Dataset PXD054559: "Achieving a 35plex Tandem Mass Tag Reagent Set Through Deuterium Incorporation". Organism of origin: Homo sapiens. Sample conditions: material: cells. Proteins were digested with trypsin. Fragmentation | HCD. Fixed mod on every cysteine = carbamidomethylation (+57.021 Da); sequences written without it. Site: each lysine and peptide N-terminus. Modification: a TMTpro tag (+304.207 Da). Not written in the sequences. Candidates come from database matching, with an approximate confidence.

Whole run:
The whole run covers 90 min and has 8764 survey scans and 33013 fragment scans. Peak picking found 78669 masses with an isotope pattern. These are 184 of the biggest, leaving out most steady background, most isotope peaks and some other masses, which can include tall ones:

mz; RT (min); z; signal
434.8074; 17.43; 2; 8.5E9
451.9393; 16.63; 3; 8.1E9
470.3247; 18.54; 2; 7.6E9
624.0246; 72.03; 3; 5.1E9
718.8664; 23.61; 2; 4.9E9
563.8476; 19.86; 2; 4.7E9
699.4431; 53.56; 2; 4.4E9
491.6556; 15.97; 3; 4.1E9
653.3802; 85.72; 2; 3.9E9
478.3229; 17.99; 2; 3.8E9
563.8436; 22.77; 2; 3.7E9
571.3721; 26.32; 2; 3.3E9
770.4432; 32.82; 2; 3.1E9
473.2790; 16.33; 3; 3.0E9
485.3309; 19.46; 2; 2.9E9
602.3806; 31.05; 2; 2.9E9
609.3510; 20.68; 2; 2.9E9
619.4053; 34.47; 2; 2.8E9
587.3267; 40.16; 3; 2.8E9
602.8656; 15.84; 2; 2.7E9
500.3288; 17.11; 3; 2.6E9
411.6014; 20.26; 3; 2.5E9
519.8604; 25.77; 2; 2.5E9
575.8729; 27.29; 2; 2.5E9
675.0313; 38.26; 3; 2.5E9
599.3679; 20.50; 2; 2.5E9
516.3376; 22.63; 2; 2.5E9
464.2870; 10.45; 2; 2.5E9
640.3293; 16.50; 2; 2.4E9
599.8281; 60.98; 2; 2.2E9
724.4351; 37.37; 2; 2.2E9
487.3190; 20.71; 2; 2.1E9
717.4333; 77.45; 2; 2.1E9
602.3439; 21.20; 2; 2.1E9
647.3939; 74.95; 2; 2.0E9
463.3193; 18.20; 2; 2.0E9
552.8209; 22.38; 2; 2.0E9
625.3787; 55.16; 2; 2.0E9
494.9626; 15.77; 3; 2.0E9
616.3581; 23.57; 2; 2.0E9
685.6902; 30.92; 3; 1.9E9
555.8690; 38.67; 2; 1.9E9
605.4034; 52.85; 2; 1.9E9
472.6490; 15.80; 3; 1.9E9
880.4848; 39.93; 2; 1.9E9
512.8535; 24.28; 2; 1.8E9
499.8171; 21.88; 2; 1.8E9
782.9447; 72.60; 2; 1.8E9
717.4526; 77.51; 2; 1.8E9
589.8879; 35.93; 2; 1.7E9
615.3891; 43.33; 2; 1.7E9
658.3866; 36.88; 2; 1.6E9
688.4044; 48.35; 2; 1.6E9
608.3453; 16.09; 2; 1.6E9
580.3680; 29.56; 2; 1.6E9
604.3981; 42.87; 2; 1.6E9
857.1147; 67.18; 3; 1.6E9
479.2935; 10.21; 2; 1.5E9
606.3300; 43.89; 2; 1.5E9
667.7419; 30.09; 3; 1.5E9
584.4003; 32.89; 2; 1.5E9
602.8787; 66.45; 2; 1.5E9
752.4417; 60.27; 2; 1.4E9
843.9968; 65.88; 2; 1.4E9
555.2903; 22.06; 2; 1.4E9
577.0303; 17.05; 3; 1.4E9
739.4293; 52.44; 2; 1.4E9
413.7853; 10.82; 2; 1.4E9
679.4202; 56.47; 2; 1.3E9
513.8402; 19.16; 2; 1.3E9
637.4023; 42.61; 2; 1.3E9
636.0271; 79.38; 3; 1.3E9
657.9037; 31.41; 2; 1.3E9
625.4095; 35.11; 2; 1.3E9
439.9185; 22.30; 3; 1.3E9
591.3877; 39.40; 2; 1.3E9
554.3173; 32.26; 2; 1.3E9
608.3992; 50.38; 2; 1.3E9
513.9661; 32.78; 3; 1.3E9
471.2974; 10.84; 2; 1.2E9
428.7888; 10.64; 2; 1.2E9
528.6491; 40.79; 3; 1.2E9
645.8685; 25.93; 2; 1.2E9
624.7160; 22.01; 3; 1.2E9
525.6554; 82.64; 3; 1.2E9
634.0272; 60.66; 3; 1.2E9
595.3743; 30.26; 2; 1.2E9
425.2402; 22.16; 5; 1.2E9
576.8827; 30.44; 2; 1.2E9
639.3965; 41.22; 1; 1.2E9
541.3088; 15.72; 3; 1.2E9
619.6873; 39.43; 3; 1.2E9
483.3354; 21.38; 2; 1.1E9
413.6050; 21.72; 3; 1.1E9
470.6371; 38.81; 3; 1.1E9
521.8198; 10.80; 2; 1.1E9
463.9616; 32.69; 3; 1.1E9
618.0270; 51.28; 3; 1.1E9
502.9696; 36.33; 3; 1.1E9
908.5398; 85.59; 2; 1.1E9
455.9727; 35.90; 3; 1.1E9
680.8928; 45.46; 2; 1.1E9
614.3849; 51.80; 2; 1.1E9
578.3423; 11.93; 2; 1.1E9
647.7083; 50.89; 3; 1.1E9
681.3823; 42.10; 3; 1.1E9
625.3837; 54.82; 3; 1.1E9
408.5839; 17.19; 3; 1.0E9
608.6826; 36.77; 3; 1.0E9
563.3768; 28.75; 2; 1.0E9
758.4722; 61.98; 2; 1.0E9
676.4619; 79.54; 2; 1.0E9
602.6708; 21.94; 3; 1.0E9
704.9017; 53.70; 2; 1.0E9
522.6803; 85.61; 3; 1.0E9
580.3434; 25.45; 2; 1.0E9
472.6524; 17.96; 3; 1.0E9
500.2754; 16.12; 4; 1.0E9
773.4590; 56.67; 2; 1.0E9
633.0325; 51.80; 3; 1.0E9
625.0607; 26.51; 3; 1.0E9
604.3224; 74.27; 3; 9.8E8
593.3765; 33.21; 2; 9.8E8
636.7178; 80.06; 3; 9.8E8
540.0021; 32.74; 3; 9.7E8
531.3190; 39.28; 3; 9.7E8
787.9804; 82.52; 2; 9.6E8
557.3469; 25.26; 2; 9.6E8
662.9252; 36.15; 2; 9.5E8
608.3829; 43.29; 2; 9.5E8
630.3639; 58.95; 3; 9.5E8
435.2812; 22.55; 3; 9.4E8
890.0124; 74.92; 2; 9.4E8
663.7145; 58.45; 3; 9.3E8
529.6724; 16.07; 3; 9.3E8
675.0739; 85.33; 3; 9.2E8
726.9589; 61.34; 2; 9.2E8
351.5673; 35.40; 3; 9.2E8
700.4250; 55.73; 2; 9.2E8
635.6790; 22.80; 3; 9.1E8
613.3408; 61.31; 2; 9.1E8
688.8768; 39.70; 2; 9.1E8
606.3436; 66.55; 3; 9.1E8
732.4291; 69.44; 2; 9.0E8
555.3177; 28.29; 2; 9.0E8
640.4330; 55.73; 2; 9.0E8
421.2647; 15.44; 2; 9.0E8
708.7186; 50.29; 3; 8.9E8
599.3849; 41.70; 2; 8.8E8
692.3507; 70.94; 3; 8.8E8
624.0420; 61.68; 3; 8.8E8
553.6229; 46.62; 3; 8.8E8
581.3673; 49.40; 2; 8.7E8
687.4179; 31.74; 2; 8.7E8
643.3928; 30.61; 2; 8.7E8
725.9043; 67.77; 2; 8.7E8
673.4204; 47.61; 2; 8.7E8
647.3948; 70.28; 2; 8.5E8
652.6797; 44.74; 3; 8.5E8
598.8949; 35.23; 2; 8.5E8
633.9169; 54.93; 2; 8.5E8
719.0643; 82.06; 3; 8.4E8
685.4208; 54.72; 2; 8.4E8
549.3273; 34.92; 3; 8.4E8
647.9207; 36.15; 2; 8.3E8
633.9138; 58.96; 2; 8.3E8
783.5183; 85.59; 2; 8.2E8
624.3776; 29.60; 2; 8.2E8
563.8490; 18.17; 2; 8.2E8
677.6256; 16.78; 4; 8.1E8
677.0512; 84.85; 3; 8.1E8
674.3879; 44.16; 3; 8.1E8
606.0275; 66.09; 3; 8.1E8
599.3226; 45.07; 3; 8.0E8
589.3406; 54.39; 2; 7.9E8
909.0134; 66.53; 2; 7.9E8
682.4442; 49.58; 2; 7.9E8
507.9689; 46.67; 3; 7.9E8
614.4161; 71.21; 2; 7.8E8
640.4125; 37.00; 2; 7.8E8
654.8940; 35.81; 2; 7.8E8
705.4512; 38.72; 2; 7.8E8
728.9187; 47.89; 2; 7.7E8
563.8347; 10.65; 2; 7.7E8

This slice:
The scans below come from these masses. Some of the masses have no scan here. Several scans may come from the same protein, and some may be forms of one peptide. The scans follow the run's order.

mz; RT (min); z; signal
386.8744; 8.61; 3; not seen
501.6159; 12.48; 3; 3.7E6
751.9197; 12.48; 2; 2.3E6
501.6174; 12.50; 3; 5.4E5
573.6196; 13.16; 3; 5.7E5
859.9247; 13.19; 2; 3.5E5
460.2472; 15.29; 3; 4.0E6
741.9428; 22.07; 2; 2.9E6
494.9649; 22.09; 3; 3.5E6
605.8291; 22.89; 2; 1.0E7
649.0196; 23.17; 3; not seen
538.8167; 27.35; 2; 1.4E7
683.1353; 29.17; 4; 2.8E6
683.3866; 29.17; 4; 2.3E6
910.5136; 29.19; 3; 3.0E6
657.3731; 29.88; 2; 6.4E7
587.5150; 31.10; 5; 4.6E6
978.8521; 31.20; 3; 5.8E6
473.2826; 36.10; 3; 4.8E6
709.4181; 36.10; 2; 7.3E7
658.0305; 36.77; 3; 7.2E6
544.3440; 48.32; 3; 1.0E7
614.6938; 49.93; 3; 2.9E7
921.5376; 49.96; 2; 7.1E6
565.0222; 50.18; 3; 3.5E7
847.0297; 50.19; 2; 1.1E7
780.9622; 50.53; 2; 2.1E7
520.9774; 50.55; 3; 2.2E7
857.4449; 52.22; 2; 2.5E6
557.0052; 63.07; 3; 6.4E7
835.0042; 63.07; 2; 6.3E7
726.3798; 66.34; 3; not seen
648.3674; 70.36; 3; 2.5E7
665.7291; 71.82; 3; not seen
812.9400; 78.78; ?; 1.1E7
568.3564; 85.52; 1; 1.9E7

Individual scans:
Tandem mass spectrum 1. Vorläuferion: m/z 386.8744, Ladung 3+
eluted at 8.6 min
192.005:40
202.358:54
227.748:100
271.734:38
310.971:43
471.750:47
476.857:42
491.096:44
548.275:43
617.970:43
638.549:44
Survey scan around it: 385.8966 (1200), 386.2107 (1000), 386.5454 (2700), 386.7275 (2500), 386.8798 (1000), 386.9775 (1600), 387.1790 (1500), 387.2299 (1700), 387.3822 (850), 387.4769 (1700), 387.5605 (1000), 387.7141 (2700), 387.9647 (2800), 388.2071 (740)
ID: unidentified

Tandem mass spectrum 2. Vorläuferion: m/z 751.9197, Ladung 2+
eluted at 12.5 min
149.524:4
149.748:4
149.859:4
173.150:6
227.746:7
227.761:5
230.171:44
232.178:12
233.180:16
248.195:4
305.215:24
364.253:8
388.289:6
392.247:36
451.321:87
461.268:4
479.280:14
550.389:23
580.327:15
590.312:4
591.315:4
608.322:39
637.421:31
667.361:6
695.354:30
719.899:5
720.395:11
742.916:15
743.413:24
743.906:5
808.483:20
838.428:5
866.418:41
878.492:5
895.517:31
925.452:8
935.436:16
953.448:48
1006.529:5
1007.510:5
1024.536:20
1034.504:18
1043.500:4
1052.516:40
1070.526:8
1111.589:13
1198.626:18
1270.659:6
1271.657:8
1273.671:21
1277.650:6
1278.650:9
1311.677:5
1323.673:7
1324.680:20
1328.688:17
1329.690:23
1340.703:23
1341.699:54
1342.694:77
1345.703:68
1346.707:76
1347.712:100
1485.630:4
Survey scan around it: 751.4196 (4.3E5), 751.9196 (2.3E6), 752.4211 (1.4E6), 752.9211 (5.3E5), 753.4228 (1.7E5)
ID: SSESGNSVK
Certainty: confident, 99%
From: PSME3-interacting protein (PSME3IP1, Q9GZU8)
Peak assignments:
* 451.321 = y1
* 550.389 = y2
* 637.421 = y3
* 808.483 = y5
* 895.517 = y6
* 1111.589 = y8
* 392.247 = b1
* 479.280 = b2
* 608.322 = b3
* 695.354 = b4
* 866.418 = b6
* 953.448 = b7
* 1052.516 = b8
* 878.492 = y6-NH3
* 461.268 = b2-H2O
* 590.312 = b3-H2O
* 935.436 = b7-H2O
* 1034.504 = b8-H2O
* 364.253 = a1
* 580.327 = a3
* 667.361 = a4
* 838.428 = a6
* 925.452 = a7
* 742.916 = p-H2O++
* 743.413 = p-NH3++
* 305.215 = whole tag

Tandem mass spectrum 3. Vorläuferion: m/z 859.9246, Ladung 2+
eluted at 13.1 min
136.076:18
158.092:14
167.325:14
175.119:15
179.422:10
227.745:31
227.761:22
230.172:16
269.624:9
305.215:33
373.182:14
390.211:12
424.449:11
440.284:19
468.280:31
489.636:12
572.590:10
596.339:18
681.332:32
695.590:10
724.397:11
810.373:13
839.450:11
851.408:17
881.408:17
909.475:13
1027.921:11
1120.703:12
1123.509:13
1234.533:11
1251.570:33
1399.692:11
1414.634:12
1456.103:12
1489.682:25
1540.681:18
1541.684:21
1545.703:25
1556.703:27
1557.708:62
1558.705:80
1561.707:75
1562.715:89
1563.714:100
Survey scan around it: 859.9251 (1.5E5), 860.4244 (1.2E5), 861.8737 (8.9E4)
ID: YQQNAEQYGGTR
Certainty: confident, 99%
From: Histone-lysine N-methyltransferase SETD2 (SETD2, Q9BYW2)
Peak assignments:
* 175.119 = y1
* 390.211 = y4
* 681.332 = y6
* 810.373 = y7
* 881.408 = y8
* 1123.509 = y10
* 1251.570 = y11
* 468.280 = b1
* 596.339 = b2
* 724.397 = b3
* 909.475 = b5
* 158.092 = y1-NH3
* 373.182 = y4-NH3
* 1234.533 = y11-NH3
* 440.284 = a1
* 851.408 = p-NH3++
* 136.076 = imm Y
* 305.215 = whole tag

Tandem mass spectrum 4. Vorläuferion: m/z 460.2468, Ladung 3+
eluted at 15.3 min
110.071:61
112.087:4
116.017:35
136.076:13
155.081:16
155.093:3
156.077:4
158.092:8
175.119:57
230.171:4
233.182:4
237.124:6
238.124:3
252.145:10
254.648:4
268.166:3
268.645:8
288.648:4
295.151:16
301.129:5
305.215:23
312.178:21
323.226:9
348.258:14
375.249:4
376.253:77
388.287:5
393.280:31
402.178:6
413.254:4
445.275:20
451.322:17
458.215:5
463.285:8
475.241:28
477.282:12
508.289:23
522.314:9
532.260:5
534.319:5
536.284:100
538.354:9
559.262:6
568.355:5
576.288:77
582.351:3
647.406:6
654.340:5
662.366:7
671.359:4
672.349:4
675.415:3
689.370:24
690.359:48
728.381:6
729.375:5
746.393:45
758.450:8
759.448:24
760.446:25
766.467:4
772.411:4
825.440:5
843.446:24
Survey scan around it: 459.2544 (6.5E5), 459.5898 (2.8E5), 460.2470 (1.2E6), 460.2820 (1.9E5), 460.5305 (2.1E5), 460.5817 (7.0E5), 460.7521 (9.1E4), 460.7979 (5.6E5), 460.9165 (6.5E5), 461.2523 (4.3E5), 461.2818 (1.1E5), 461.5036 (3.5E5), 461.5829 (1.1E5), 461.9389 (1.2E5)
ID: ACPGLTYHR
Certainty: confident, 99%
From: Paladin (PALD1, Q9ULE6)
Peak assignments:
* 175.119 = y1
* 312.178 = y2
* 475.241 = y3
* 238.124 = y3++
* 576.288 = y4
* 288.648 = y4++
* 689.370 = y5
* 746.393 = y6
* 843.446 = y7
* 376.253 = b1
* 536.284 = b2
* 690.359 = b4
* 158.092 = y1-NH3
* 295.151 = y2-NH3
* 458.215 = y3-NH3
* 559.262 = y4-NH3
* 671.359 = y5-H2O
* 728.381 = y6-H2O
* 729.375 = y6-NH3
* 825.440 = y7-H2O
* 672.349 = b4-H2O
* 348.258 = a1
* 508.289 = a2
* 662.366 = a4
* 155.081 = int. PG
* 268.166 = int. PGL
* 301.129 = int. YH
* 402.178 = int. TYH
* 110.071 = imm H
* 112.087 = imm R-NH3
* 136.076 = imm Y
* 305.215 = whole tag

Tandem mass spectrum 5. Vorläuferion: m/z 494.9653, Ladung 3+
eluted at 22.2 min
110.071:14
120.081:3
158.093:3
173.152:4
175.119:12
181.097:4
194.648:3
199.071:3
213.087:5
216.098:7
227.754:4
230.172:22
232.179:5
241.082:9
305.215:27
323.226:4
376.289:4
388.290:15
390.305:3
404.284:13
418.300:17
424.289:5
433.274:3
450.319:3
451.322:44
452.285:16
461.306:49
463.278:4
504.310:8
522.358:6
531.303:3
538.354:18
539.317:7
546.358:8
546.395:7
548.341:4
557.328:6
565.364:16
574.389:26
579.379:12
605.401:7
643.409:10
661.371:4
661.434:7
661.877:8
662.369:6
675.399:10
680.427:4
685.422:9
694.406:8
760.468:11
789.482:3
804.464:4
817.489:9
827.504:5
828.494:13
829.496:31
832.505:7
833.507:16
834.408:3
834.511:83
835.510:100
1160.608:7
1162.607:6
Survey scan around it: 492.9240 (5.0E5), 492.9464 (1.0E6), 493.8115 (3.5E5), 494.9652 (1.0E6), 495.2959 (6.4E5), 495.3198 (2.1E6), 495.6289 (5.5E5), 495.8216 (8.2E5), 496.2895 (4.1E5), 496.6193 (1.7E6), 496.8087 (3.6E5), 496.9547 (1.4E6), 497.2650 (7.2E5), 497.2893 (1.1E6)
ID: VGISQENK
Certainty: confident, 99%
From: PSME3-interacting protein (PSME3IP1, Q9GZU8)
Peak assignments:
* 451.322 = y1
* 565.364 = y2
* 694.406 = y3
* 404.284 = b1
* 461.306 = b2
* 574.389 = b3
* 789.482 = b5
* 548.341 = y2-NH3
* 804.464 = y4-H2O
* 531.303 = y7-H2O++
* 643.409 = b4-H2O
* 376.289 = a1
* 546.395 = a3
* 305.215 = whole tag

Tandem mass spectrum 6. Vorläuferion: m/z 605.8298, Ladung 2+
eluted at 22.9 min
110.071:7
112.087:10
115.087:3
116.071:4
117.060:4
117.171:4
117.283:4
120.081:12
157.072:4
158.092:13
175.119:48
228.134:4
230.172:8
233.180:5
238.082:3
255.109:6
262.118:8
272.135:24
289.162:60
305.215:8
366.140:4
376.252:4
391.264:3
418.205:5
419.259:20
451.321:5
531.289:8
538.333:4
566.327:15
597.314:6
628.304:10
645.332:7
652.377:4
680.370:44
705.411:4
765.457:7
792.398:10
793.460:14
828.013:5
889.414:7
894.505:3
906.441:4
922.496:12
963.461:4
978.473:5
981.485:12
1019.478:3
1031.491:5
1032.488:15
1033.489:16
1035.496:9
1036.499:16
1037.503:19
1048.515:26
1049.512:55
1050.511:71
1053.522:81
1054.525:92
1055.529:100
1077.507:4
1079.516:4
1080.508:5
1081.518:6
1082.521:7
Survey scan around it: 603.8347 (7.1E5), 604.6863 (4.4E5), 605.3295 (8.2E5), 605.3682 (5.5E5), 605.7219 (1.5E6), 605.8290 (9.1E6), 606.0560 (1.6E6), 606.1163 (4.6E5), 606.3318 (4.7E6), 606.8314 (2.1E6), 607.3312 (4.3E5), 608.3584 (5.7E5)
ID: NFNLENR
Certainty: confident, 99%
From: NADH dehydrogenase [ubiquinone] 1 alpha subcomplex assembly factor 4 (NDUFAF4, Q9P032)
Peak assignments:
* 175.119 = y1
* 289.162 = y2
* 418.205 = y3
* 531.289 = y4
* 645.332 = y5
* 792.398 = y6
* 419.259 = b1
* 566.327 = b2
* 680.370 = b3
* 793.460 = b4
* 922.496 = b5
* 158.092 = y1-NH3
* 272.135 = y2-NH3
* 628.304 = y5-NH3
* 391.264 = a1
* 538.333 = a2
* 652.377 = a3
* 765.457 = a4
* 894.505 = a5
* 597.314 = p-NH3++
* 112.087 = imm R-NH3
* 120.081 = imm F
* 305.215 = whole tag

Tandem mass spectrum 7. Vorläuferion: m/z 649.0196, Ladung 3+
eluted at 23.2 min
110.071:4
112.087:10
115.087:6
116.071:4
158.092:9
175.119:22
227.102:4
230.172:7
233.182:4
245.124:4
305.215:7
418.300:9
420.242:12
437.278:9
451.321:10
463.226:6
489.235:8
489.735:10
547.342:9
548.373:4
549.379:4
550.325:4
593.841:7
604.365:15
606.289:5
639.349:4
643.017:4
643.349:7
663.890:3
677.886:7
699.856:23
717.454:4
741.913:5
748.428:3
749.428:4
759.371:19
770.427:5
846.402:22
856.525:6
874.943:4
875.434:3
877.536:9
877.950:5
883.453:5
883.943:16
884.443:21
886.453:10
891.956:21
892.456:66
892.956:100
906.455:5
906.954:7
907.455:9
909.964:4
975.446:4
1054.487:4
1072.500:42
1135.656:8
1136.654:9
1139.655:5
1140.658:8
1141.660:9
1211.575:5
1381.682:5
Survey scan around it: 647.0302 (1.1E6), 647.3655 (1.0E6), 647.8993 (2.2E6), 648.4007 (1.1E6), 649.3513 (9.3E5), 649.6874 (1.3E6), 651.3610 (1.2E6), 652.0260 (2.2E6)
ID: LEGIRPESPAQGSGSR
Certainty: confident, 99%
From: Paladin (PALD1, Q9ULE6)
Peak assignments:
* 175.119 = y1
* 463.226 = y5
* 759.371 = y8
* 846.402 = y9
* 975.446 = y10
* 1072.500 = y11
* 699.856 = y14++
* 418.300 = b1
* 547.342 = b2
* 604.365 = b3
* 717.454 = b4
* 437.278 = b5++
* 550.325 = b7++
* 593.841 = b8++
* 677.886 = b10++
* 741.913 = b11++
* 770.427 = b12++
* 158.092 = y1-NH3
* 245.124 = y2-NH3
* 1054.487 = y11-H2O
* 1211.575 = y12-NH3
* 606.289 = y12-NH3++
* 1381.682 = y14-NH3
* 856.525 = b5-NH3
* 643.017 = p-H2O+++
* 643.349 = p-NH3+++
* 112.087 = imm R-NH3
* 305.215 = whole tag

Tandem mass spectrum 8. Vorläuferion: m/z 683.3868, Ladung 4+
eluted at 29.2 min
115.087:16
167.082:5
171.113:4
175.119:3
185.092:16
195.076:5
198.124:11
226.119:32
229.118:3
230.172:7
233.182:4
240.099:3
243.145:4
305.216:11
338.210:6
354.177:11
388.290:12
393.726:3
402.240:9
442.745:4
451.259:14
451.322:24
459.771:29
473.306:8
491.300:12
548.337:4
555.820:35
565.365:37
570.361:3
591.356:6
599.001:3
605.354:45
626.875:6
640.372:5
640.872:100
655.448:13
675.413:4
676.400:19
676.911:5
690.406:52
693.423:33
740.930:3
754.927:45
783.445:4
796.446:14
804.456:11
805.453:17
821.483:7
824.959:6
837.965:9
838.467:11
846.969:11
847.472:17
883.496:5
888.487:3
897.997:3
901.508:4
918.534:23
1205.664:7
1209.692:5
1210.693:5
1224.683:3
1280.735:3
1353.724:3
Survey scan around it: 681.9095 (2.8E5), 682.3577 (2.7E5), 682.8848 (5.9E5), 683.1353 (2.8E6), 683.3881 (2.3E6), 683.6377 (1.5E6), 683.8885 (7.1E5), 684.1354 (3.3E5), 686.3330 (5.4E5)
ID: EKDEVAVETTTPQQNK as its M+1 isotope
Certainty: confident, 99%
From: CBP80/20-dependent translation initiation factor (CTIF, O43310)
Peak assignments:
* 451.322 = y1
* 565.365 = y2
* 693.423 = y3
* 821.483 = y4
* 918.534 = y5
* 459.771 = y5++
* 491.300 = b3++
* 555.820 = b4++
* 1209.692 = b5
* 605.354 = b5++
* 1280.735 = b6
* 640.872 = b6++
* 690.406 = b7++
* 754.927 = b8++
* 805.453 = b9++
* 548.337 = y2-NH3
* 675.413 = y3-H2O
* 676.400 = y3-NH3
* 804.456 = y4-NH3
* 901.508 = y5-NH3
* 451.259 = y5-NH3++
* 796.446 = b9-H2O++
* 846.969 = b10-H2O++
* 171.113 = int. VA
* 198.124 = int. PQ-CO
* 226.119 = int. PQ
* 229.118 = int. EV
* 354.177 = int. PQQ
* 305.216 = whole tag
* 847.472 = b10-H2O++ iso1
* 1210.693 = b5 iso1

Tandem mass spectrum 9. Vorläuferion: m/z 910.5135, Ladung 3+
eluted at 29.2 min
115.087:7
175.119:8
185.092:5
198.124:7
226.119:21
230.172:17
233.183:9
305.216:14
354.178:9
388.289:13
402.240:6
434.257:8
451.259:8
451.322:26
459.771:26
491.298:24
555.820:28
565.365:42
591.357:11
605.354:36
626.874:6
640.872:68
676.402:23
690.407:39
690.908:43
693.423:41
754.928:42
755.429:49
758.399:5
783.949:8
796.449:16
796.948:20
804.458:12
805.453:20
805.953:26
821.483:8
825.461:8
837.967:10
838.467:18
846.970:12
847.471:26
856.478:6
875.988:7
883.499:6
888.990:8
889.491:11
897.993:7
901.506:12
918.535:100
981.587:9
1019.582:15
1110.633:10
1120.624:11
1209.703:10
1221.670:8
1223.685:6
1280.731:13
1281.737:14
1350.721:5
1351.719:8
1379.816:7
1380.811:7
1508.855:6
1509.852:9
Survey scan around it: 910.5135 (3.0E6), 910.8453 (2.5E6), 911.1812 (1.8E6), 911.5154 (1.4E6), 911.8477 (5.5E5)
ID: EKDEVAVETTTPQQNK
Certainty: confident, 99%
From: CBP80/20-dependent translation initiation factor (CTIF, O43310)
Peak assignments:
* 451.322 = y1
* 565.365 = y2
* 693.423 = y3
* 821.483 = y4
* 918.535 = y5
* 459.771 = y5++
* 1019.582 = y6
* 1120.624 = y7
* 1221.670 = y8
* 1350.721 = y9
* 434.257 = b1
* 981.587 = b3
* 491.298 = b3++
* 1110.633 = b4
* 555.820 = b4++
* 1209.703 = b5
* 605.354 = b5++
* 1280.731 = b6
* 640.872 = b6++
* 1379.816 = b7
* 690.407 = b7++
* 1508.855 = b8
* 754.928 = b8++
* 805.453 = b9++
* 676.402 = y3-NH3
* 804.458 = y4-NH3
* 901.506 = y5-NH3
* 451.259 = y5-NH3++
* 796.449 = b9-H2O++
* 846.970 = b10-H2O++
* 897.993 = b11-NH3++
* 198.124 = int. PQ-CO
* 226.119 = int. PQ
* 354.178 = int. PQQ
* 305.216 = whole tag
* 690.908 = b7++ iso1
* 755.429 = b8++ iso1
* 796.948 = b9-H2O++ iso1
* 805.953 = b9++ iso1
* 1281.737 = b6 iso1
* 1351.719 = y9 iso1
* 1380.811 = b7 iso1
* 1509.852 = b8 iso1

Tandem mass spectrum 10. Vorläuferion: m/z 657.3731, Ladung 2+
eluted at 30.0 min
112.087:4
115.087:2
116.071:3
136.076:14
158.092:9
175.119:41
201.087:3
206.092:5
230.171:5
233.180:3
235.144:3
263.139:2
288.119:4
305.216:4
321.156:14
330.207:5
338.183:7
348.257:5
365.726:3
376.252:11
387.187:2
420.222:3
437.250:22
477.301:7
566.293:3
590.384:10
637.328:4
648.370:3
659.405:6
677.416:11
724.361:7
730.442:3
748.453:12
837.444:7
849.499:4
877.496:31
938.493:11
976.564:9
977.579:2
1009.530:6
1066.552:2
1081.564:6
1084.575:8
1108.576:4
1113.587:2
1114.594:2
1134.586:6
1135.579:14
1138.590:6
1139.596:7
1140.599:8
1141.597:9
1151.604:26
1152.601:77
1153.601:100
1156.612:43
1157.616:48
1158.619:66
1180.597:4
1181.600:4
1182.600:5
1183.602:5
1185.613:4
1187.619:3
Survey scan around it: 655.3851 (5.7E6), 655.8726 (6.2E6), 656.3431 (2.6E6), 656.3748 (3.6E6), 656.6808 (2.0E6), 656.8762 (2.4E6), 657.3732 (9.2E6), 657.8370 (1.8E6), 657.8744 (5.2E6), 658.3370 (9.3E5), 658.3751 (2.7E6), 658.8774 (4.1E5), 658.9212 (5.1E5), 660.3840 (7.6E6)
ID: ATLSAEVYR
Certainty: confident, 99%
From: Nucleolar protein 11 (NOL11, Q9H8H0)
Peak assignments:
* 175.119 = y1
* 338.183 = y2
* 437.250 = y3
* 566.293 = y4
* 637.328 = y5
* 724.361 = y6
* 837.444 = y7
* 938.493 = y8
* 376.252 = b1
* 477.301 = b2
* 590.384 = b3
* 677.416 = b4
* 748.453 = b5
* 877.496 = b6
* 976.564 = b7
* 158.092 = y1-NH3
* 321.156 = y2-NH3
* 420.222 = y3-NH3
* 659.405 = b4-H2O
* 730.442 = b5-H2O
* 348.257 = a1
* 849.499 = a6
* 648.370 = p-H2O++
* 288.119 = int. SAE
* 387.187 = int. SAEV
* 112.087 = imm R-NH3
* 136.076 = imm Y
* 305.216 = whole tag

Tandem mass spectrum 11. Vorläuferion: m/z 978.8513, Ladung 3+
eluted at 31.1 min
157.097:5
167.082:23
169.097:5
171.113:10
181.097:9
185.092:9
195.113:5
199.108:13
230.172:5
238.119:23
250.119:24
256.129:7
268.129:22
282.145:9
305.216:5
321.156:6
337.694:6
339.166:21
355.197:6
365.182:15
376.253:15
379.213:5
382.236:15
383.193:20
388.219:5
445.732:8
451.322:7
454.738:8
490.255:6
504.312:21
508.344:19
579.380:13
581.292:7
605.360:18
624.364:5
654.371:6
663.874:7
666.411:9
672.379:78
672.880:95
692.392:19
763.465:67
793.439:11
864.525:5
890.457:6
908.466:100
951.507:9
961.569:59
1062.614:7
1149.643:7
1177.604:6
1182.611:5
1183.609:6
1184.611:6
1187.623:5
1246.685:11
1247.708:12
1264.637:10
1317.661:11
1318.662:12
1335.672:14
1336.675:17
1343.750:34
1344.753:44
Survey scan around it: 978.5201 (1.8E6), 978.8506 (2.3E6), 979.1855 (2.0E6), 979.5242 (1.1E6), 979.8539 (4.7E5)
ID: AQTSTDAPTSAPSAPPSTPTPSAGK as its M+1 isotope
Certainty: confident, 99%
From: SURP and G-patch domain-containing protein 1 (SUGP1, Q8IWZ8)
Peak assignments:
* 451.322 = y1
* 508.344 = y2
* 579.380 = y3
* 666.411 = y4
* 763.465 = y5
* 382.236 = y5++
* 961.569 = y7
* 1062.614 = y8
* 1149.643 = y9
* 1343.750 = y11
* 672.379 = y11++
* 376.253 = b1
* 504.312 = b2
* 605.360 = b3
* 692.392 = b4
* 793.439 = b5
* 908.466 = b6
* 1177.604 = b9
* 1264.637 = b10
* 1335.672 = b11
* 890.457 = b6-H2O
* 1317.661 = b11-H2O
* 157.097 = int. PS-CO
* 167.082 = int. PS-H2O
* 169.097 = int. AP
* 171.113 = int. PT-CO
* 181.097 = int. PT-H2O
* 185.092 = int. PS
* 195.113 = int. PP
* 199.108 = int. PT
* 238.119 = int. SAP-H2O
* 256.129 = int. SAP
* 282.145 = int. PPS
* 383.193 = int. PPST
* 581.292 = int. PPSTPT
* 305.216 = whole tag
* 672.880 = y11++ iso1
* 1318.662 = b11-H2O iso1
* 1336.675 = b11 iso1
* 1344.753 = y11 iso1

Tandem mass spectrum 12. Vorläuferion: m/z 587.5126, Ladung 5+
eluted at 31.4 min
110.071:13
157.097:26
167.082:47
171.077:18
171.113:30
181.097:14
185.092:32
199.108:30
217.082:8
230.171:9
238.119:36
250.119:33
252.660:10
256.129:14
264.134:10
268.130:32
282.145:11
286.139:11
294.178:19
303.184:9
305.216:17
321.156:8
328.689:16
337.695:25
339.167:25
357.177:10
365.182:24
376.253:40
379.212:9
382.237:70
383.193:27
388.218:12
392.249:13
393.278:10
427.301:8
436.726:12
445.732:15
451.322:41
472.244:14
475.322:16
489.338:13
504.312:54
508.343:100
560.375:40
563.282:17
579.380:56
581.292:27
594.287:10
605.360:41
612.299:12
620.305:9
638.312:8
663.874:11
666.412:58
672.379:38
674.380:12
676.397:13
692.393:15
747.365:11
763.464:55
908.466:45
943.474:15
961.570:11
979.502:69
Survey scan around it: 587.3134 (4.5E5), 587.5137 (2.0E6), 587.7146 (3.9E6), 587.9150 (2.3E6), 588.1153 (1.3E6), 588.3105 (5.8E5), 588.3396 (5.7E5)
ID: AQTSTDAPTSAPSAPPSTPTPSAGK
Certainty: confident, 99%
From: SURP and G-patch domain-containing protein 1 (SUGP1, Q8IWZ8)
Peak assignments:
* 451.322 = y1
* 508.343 = y2
* 579.380 = y3
* 666.412 = y4
* 763.464 = y5
* 382.237 = y5++
* 961.570 = y7
* 672.379 = y11++
* 376.253 = b1
* 504.312 = b2
* 605.360 = b3
* 692.393 = b4
* 908.466 = b6
* 979.502 = b7
* 674.380 = b4-H2O
* 157.097 = int. PS-CO
* 167.082 = int. PS-H2O
* 171.113 = int. PT-CO
* 181.097 = int. PT-H2O
* 185.092 = int. PS
* 199.108 = int. PT
* 217.082 = int. TD
* 238.119 = int. SAP-H2O
* 256.129 = int. SAP
* 264.134 = int. PPS-H2O
* 268.130 = int. PTS-H2O
* 282.145 = int. PPS
* 286.139 = int. PTS
* 357.177 = int. APTS
* 383.193 = int. PPST
* 581.292 = int. PPSTPT
* 305.216 = whole tag

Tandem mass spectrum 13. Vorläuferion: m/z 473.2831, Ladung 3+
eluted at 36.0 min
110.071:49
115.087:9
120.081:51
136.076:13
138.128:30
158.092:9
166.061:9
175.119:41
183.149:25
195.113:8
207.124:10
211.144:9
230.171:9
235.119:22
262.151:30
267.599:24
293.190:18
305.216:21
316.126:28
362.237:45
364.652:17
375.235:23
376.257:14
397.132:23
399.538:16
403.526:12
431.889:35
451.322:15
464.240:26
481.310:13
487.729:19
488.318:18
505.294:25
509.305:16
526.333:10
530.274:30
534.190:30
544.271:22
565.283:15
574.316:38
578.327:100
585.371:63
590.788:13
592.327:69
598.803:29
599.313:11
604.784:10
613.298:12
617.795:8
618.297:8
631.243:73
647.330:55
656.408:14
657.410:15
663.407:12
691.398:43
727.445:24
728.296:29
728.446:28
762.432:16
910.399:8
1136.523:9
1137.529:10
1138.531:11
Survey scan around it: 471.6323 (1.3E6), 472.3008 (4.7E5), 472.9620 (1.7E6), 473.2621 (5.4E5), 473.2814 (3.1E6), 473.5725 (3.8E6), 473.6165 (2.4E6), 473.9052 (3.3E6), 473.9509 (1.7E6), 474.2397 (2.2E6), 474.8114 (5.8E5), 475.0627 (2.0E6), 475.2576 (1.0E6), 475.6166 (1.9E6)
ID: AESVAAPITVR
Certainty: confident, 99%
From: Ubiquitin carboxyl-terminal hydrolase 47 (USP47, Q96K76)
Peak assignments:
* 175.119 = y1
* 375.235 = y3
* 488.318 = y4
* 585.371 = y5
* 293.190 = y5++
* 656.408 = y6
* 727.445 = y7
* 505.294 = b2
* 592.327 = b3
* 691.398 = b4
* 762.432 = b5
* 158.092 = y1-NH3
* 574.316 = b3-H2O
* 305.216 = whole tag

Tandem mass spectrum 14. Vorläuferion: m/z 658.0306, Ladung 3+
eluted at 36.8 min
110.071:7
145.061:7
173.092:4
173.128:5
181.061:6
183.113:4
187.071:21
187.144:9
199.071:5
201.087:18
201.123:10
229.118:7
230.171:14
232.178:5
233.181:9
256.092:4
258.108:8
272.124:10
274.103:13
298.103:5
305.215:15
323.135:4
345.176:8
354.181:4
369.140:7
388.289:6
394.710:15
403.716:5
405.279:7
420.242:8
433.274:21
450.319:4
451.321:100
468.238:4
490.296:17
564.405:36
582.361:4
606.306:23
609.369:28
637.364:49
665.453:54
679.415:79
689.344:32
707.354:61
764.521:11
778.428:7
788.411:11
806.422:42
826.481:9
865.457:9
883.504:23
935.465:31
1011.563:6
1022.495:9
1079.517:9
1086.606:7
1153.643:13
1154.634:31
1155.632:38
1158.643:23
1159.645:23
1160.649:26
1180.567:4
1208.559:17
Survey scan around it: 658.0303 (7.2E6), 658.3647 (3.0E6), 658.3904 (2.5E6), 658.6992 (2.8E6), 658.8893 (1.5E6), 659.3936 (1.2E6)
ID: DGETVESGEVTIK
Certainty: confident, 99%
From: Sulfite oxidase, mitochondrial (SUOX, P51687)
Peak assignments:
* 451.321 = y1
* 564.405 = y2
* 665.453 = y3
* 764.521 = y4
* 420.242 = b1
* 606.306 = b3
* 707.354 = b4
* 806.422 = b5
* 935.465 = b6
* 1022.495 = b7
* 1079.517 = b8
* 1208.559 = b9
* 689.344 = b4-H2O
* 788.411 = b5-H2O
* 778.428 = a5
* 1180.567 = a9
* 145.061 = int. SG
* 173.128 = int. TV-CO
* 183.113 = int. TV-H2O
* 187.071 = int. GE
* 201.123 = int. TV
* 229.118 = int. VE
* 256.092 = int. ESG-H2O
* 274.103 = int. ESG
* 305.215 = whole tag

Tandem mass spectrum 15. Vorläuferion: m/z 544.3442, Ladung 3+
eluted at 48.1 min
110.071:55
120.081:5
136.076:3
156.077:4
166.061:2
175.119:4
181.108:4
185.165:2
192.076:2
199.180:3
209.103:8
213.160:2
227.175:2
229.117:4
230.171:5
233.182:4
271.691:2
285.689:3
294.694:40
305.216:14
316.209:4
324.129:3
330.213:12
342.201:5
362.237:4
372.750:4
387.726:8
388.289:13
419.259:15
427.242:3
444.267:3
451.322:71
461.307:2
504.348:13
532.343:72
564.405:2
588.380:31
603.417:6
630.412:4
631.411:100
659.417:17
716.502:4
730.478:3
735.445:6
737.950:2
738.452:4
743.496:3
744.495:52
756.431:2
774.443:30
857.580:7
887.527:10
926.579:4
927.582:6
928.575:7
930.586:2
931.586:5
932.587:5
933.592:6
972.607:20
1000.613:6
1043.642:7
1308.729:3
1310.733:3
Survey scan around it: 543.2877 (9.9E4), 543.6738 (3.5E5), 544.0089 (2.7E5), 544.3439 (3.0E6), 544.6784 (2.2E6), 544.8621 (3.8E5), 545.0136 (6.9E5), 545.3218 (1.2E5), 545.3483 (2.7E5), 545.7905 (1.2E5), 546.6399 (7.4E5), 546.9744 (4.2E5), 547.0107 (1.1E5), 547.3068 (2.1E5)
ID: GGIVLIDAHK
Certainty: confident, 99%
From: Probable E3 ubiquitin-protein ligase HERC1 (HERC1, Q15751)
Peak assignments:
* 451.322 = y1
* 588.380 = y2
* 294.694 = y2++
* 659.417 = y3
* 330.213 = y3++
* 774.443 = y4
* 387.726 = y4++
* 887.527 = y5
* 444.267 = y5++
* 1000.613 = y6
* 362.237 = b1
* 419.259 = b2
* 532.343 = b3
* 631.411 = b4
* 744.495 = b5
* 857.580 = b6
* 972.607 = b7
* 1043.642 = b8
* 756.431 = y4-H2O
* 504.348 = a3
* 603.417 = a4
* 716.502 = a5
* 181.108 = int. AH-CO
* 185.165 = int. IV-CO
* 199.180 = int. LI-CO
* 209.103 = int. AH
* 213.160 = int. IV
* 227.175 = int. LI
* 229.117 = int. ID
* 324.129 = int. DAH
* 342.201 = int. LID
* 110.071 = imm H
* 305.216 = whole tag

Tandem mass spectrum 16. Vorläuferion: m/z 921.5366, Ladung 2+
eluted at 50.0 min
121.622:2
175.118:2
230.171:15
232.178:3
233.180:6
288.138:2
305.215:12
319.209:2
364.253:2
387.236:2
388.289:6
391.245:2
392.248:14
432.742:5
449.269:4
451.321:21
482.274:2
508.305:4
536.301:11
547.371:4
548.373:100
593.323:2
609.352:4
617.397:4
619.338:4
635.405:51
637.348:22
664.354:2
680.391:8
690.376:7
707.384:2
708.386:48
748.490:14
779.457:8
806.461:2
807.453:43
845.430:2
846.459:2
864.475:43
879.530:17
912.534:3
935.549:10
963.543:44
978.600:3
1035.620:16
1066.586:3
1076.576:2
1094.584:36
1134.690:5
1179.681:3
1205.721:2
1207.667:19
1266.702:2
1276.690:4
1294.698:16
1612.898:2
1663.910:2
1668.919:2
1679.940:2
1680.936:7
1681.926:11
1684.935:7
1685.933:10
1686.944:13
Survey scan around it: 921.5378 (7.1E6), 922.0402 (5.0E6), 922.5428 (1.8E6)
ID: SGSTAVGVMISPK
Certainty: confident, 99%
From: Protein phosphatase 1B (PPM1B, O75688)
Peak assignments:
* 451.321 = y1
* 548.373 = y2
* 635.405 = y3
* 748.490 = y4
* 879.530 = y5
* 978.600 = y6
* 1035.620 = y7
* 1134.690 = y8
* 1205.721 = y9
* 392.248 = b1
* 449.269 = b2
* 536.301 = b3
* 637.348 = b4
* 708.386 = b5
* 807.453 = b6
* 864.475 = b7
* 963.543 = b8
* 1094.584 = b9
* 1207.667 = b10
* 1294.698 = b11
* 617.397 = y3-H2O
* 619.338 = b4-H2O
* 690.376 = b5-H2O
* 846.459 = b7-H2O
* 1076.576 = b9-H2O
* 1276.690 = b11-H2O
* 364.253 = a1
* 508.305 = a3
* 609.352 = a4
* 680.391 = a5
* 779.457 = a6
* 935.549 = a8
* 1066.586 = a9
* 1179.681 = a10
* 1266.702 = a11
* 912.534 = p-H2O++
* 288.138 = int. GVM
* 305.215 = whole tag

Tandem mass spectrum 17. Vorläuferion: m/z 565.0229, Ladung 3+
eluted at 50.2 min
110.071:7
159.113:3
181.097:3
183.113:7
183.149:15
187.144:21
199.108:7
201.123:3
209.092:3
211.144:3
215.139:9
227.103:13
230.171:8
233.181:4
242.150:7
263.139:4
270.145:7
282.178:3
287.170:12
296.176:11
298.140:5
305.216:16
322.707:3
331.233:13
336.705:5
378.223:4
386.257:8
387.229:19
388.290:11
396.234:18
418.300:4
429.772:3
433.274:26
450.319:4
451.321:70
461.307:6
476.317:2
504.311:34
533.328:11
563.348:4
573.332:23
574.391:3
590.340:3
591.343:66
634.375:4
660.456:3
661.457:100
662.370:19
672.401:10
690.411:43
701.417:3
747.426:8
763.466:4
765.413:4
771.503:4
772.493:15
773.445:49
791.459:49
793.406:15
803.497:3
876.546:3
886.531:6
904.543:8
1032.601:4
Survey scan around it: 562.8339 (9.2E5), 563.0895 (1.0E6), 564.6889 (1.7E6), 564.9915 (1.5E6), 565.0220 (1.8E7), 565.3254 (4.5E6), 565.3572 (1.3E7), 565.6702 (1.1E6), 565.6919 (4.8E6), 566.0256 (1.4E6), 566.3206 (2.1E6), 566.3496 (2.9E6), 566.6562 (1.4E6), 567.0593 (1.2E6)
ID: QASVTLQPLK
Certainty: confident, 99%
From: Ribonuclease P protein subunit p38 (RPP38, P78345)
Peak assignments:
* 451.321 = y1
* 661.457 = y3
* 331.233 = y3++
* 433.274 = b1
* 504.311 = b2
* 591.343 = b3
* 690.411 = b4
* 791.459 = b5
* 904.543 = b6
* 1032.601 = b7
* 771.503 = y4-H2O
* 772.493 = y4-NH3
* 573.332 = b3-H2O
* 672.401 = b4-H2O
* 773.445 = b5-H2O
* 886.531 = b6-H2O
* 476.317 = a2
* 563.348 = a3
* 763.466 = a5
* 876.546 = a6
* 183.113 = int. VT-H2O
* 183.149 = int. PL-CO
* 187.144 = int. TL-CO
* 201.123 = int. VT
* 211.144 = int. PL
* 215.139 = int. TL
* 242.150 = int. LQ
* 305.216 = whole tag

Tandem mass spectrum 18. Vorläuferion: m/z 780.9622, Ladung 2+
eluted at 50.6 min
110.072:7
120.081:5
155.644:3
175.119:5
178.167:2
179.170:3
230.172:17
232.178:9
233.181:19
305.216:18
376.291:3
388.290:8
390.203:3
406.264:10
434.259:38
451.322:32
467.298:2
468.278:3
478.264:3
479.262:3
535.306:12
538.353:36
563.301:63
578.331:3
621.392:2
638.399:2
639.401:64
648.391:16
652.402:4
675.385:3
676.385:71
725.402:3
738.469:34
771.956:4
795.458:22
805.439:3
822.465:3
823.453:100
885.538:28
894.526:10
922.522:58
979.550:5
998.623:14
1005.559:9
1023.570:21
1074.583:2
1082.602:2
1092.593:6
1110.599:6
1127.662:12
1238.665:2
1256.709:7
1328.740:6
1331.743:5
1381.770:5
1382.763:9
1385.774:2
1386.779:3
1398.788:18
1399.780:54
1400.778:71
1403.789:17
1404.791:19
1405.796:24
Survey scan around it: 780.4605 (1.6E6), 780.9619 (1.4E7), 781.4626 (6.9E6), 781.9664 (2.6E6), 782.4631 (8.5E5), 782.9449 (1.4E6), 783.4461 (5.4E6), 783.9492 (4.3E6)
ID: EELFVTSK
Certainty: confident, 99%
From: Aldo-keto reductase family 1 member A1 (AKR1A1, P14550)
Peak assignments:
* 451.322 = y1
* 538.353 = y2
* 639.401 = y3
* 738.469 = y4
* 885.538 = y5
* 998.623 = y6
* 1127.662 = y7
* 434.259 = b1
* 563.301 = b2
* 676.385 = b3
* 823.453 = b4
* 922.522 = b5
* 1023.570 = b6
* 1110.599 = b7
* 621.392 = y3-H2O
* 805.439 = b4-H2O
* 1005.559 = b6-H2O
* 1092.593 = b7-H2O
* 406.264 = a1
* 535.306 = a2
* 648.391 = a3
* 795.458 = a4
* 894.526 = a5
* 1082.602 = a7
* 771.956 = p-H2O++
* 390.203 = int. ELF
* 120.081 = imm F
* 305.216 = whole tag

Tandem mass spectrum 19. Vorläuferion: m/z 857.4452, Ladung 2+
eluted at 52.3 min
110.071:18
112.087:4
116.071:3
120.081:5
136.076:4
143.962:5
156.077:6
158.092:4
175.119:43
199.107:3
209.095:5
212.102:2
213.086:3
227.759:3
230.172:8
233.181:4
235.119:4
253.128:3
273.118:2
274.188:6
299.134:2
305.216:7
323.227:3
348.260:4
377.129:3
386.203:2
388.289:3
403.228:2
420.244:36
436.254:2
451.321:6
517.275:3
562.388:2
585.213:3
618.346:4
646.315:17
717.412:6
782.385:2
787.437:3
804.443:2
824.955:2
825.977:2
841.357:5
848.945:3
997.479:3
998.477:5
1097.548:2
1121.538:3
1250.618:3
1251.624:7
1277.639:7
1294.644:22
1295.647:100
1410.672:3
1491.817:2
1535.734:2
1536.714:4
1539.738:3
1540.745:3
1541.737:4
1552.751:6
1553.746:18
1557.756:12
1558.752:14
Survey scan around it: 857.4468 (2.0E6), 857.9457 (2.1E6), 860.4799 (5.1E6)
ID: DPTVSQTFMLDR
Certainty: confident, 99%
From: General transcription factor 3C polypeptide 4 (GTF3C4, Q9UKN8)
Peak assignments:
* 175.119 = y1
* 403.228 = y3
* 782.385 = y6
* 997.479 = y8
* 1294.644 = y11
* 420.244 = b1
* 618.346 = b3
* 717.412 = b4
* 804.443 = b5
* 158.092 = y1-NH3
* 273.118 = y2-NH3
* 386.203 = y3-NH3
* 1277.639 = y11-NH3
* 848.945 = p-NH3++
* 112.087 = imm R-NH3
* 120.081 = imm F
* 305.216 = whole tag

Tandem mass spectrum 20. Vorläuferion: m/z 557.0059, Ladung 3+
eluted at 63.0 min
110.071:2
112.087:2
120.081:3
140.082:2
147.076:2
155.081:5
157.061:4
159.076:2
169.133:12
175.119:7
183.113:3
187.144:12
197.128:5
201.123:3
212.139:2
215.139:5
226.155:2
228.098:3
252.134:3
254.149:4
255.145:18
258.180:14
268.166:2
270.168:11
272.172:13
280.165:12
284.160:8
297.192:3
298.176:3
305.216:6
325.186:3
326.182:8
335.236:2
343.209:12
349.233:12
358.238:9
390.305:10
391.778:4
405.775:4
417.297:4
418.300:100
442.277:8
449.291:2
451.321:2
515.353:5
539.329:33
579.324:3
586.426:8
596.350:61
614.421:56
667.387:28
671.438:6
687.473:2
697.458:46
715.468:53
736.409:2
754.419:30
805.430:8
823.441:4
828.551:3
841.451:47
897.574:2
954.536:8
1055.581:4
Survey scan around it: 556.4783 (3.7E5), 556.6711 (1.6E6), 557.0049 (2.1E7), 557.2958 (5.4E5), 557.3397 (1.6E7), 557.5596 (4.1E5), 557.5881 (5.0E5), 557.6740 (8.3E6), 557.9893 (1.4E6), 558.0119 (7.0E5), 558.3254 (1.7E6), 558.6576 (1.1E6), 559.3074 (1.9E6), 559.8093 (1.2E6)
ID: LPVTLSSAGPVAPR
Certainty: confident, 99%
From: Paladin (PALD1, Q9ULE6)
Peak assignments:
* 175.119 = y1
* 272.172 = y2
* 343.209 = y3
* 442.277 = y4
* 539.329 = y5
* 270.168 = y5++
* 596.350 = y6
* 667.387 = y7
* 754.419 = y8
* 841.451 = y9
* 954.536 = y10
* 1055.581 = y11
* 418.300 = b1
* 515.353 = b2
* 614.421 = b3
* 715.468 = b4
* 828.551 = b5
* 255.145 = y2-NH3
* 326.182 = y3-NH3
* 579.324 = y6-NH3
* 736.409 = y8-H2O
* 823.441 = y9-H2O
* 697.458 = b4-H2O
* 897.574 = b6-H2O
* 390.305 = a1
* 586.426 = a3
* 687.473 = a4
* 155.081 = int. GP
* 159.076 = int. SA
* 169.133 = int. PV-CO
* 183.113 = int. VT-H2O
* 187.144 = int. TL-CO
* 197.128 = int. PV
* 201.123 = int. VT
* 215.139 = int. TL
* 254.149 = int. GPV
* 268.166 = int. PVA
* 280.165 = int. PVT-H2O
* 298.176 = int. PVT
* 325.186 = int. AGPV
* 112.087 = imm R-NH3
* 305.216 = whole tag

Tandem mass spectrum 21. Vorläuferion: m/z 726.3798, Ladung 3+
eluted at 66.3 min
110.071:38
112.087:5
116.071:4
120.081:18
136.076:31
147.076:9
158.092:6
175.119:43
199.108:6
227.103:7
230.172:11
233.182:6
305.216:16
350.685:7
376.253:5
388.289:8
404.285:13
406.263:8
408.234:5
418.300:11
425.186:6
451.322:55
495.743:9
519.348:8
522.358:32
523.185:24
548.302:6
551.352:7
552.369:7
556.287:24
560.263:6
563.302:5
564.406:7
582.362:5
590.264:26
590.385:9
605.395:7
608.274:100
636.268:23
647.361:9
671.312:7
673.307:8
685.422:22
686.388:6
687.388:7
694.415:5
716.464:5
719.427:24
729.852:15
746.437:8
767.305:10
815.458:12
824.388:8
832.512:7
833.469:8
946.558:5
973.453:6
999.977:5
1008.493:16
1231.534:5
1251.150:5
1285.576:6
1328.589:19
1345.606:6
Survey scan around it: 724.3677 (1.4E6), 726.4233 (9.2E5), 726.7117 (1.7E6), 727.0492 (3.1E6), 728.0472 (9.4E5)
ID: TLAELPEEYRDFYAR
Certainty: confident, 99%
From: tRNA wybutosine-synthesizing protein 5 (TYW5, A2RUC4)
Peak assignments:
* 175.119 = y1
* 556.287 = y4
* 671.312 = y5
* 495.743 = y7++
* 560.263 = y8++
* 1345.606 = y10
* 673.307 = y10++
* 729.852 = y11++
* 406.263 = b1
* 519.348 = b2
* 590.385 = b3
* 719.427 = b4
* 832.512 = b5
* 158.092 = y1-NH3
* 973.453 = y7-NH3
* 1231.534 = y9-NH3
* 1328.589 = y10-NH3
* 112.087 = imm R-NH3
* 120.081 = imm F
* 136.076 = imm Y
* 305.216 = whole tag

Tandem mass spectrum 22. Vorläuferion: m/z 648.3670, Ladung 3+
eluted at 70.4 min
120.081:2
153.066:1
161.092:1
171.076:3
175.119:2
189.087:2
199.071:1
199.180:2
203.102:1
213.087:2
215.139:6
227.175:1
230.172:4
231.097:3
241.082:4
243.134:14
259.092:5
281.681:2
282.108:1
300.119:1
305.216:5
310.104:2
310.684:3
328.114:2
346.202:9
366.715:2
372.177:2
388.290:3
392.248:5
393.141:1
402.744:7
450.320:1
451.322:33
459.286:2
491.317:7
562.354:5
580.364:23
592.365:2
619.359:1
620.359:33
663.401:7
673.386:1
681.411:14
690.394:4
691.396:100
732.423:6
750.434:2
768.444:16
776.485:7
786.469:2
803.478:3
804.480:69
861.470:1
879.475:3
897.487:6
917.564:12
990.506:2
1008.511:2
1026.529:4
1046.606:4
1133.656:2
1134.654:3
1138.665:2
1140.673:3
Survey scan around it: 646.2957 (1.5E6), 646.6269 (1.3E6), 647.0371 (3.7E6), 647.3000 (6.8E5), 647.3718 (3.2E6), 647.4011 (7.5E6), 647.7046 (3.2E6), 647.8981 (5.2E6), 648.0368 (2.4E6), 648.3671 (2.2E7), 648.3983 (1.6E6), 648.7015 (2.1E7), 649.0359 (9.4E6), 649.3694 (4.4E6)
ID: SVEAILEESTEK
Certainty: confident, 99%
From: Ubiquitin carboxyl-terminal hydrolase 47 (USP47, Q96K76)
Peak assignments:
* 451.322 = y1
* 580.364 = y2
* 681.411 = y3
* 768.444 = y4
* 897.487 = y5
* 1026.529 = y6
* 392.248 = b1
* 491.317 = b2
* 620.359 = b3
* 691.396 = b4
* 804.480 = b5
* 917.564 = b6
* 1046.606 = b7
* 562.354 = y2-H2O
* 281.681 = y2-H2O++
* 663.401 = y3-H2O
* 750.434 = y4-H2O
* 879.475 = y5-H2O
* 1008.511 = y6-H2O
* 673.386 = b4-H2O
* 786.469 = b5-H2O
* 592.365 = a3
* 776.485 = a5
* 161.092 = int. ST-CO
* 171.076 = int. ST-H2O
* 189.087 = int. ST
* 199.180 = int. IL-CO
* 203.102 = int. TE-CO
* 213.087 = int. TE-H2O
* 215.139 = int. LE-CO
* 227.175 = int. IL
* 231.097 = int. TE
* 241.082 = int. EE-H2O
* 243.134 = int. LE
* 259.092 = int. EE
* 372.177 = int. LEE
* 305.216 = whole tag

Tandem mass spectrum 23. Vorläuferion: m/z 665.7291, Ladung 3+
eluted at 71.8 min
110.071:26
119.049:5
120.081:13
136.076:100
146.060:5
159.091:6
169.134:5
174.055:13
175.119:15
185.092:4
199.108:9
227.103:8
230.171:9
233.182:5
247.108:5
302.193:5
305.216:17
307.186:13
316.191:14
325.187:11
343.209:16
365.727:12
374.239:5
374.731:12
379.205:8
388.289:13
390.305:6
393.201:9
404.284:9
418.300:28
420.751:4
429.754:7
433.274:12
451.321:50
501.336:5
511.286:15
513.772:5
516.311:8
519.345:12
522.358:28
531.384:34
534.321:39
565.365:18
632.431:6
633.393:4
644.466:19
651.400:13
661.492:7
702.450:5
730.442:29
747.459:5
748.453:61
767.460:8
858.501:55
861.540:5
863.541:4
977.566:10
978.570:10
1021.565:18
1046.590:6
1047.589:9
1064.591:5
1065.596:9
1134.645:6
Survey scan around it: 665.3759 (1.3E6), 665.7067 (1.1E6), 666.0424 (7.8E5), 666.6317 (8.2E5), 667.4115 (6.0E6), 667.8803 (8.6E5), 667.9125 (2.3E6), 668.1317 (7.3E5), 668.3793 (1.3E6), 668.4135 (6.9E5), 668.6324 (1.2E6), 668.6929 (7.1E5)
ID: QTPVQYLLPEAK
Certainty: confident, 99%
From: Carboxy-terminal domain RNA polymerase II polypeptide A small phosphatase 1 (CTDSP1, Q9GZU7)
Peak assignments:
* 451.321 = y1
* 522.358 = y2
* 651.400 = y3
* 748.453 = y4
* 374.731 = y4++
* 861.540 = y5
* 433.274 = b1
* 534.321 = b2
* 730.442 = b4
* 858.501 = b5
* 1021.565 = b6
* 1134.645 = b7
* 633.393 = y3-H2O
* 365.727 = y4-H2O++
* 516.311 = b2-H2O
* 702.450 = a4
* 199.108 = int. TP
* 227.103 = int. PE
* 325.187 = int. PVQ
* 136.076 = imm Y
* 305.216 = whole tag

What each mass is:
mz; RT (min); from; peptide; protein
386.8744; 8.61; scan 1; unknown; -
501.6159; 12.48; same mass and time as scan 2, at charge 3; SSESGNSVK; PSME3IP1
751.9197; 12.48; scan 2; SSESGNSVK; PSME3IP1
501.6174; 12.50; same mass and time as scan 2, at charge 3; SSESGNSVK; PSME3IP1
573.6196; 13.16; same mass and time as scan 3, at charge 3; YQQNAEQYGGTR; SETD2
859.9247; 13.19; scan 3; YQQNAEQYGGTR; SETD2
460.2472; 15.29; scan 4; ACPGLTYHR; PALD1
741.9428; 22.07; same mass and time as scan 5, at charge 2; VGISQENK; PSME3IP1
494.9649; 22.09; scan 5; VGISQENK; PSME3IP1
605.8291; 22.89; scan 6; NFNLENR; NDUFAF4
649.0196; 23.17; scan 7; LEGIRPESPAQGSGSR; PALD1
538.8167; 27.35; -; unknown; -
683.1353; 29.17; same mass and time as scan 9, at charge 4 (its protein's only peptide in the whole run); EKDEVAVETTTPQQNK; CTIF (rests on one peptide)
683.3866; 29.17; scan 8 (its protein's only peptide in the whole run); EKDEVAVETTTPQQNK as its M+1 isotope; CTIF (rests on one peptide)
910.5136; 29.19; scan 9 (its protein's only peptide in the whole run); EKDEVAVETTTPQQNK; CTIF (rests on one peptide)
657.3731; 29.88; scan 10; ATLSAEVYR; NOL11
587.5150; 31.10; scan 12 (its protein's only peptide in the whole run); AQTSTDAPTSAPSAPPSTPTPSAGK; SUGP1 (rests on one peptide)
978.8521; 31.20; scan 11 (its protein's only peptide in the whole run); AQTSTDAPTSAPSAPPSTPTPSAGK as its M+1 isotope; SUGP1 (rests on one peptide)
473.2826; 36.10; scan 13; AESVAAPITVR; USP47
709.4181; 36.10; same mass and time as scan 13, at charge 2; AESVAAPITVR; USP47
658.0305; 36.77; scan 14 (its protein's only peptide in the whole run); DGETVESGEVTIK; SUOX (rests on one peptide)
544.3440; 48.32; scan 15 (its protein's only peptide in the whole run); GGIVLIDAHK; HERC1 (rests on one peptide)
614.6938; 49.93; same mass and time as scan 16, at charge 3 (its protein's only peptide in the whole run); SGSTAVGVMISPK; PPM1B (rests on one peptide)
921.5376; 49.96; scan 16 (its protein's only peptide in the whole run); SGSTAVGVMISPK; PPM1B (rests on one peptide)
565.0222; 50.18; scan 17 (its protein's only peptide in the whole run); QASVTLQPLK; RPP38 (rests on one peptide)
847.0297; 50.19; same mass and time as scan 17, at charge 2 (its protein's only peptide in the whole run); QASVTLQPLK; RPP38 (rests on one peptide)
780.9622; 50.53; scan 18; EELFVTSK; AKR1A1
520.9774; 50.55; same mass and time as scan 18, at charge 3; EELFVTSK; AKR1A1
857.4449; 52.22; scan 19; DPTVSQTFMLDR; GTF3C4
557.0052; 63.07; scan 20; LPVTLSSAGPVAPR; PALD1
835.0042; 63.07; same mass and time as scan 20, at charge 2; LPVTLSSAGPVAPR; PALD1
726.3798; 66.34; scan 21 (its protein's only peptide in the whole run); TLAELPEEYRDFYAR; TYW5 (rests on one peptide)
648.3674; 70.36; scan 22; SVEAILEESTEK; USP47
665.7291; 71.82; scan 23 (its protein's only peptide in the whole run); QTPVQYLLPEAK; CTDSP1 (rests on one peptide)
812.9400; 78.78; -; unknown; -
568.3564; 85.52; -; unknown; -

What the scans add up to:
- Scans 2 and 5: 2 peptides of PSME3-interacting protein (PSME3IP1, Q9GZU8). These scans cover residues 122-129 and 161-169 of its 254 residues.
- Scans 4, 7 and 20: 3 peptides of Paladin (PALD1, Q9ULE6). These scans cover residues 399-414, 463-476 and 616-624 of its 856 residues.
- Scans 13 and 22: 2 peptides of Ubiquitin carboxyl-terminal hydrolase 47 (USP47, Q96K76). These scans cover residues 725-735 and 868-879 of its 1375 residues.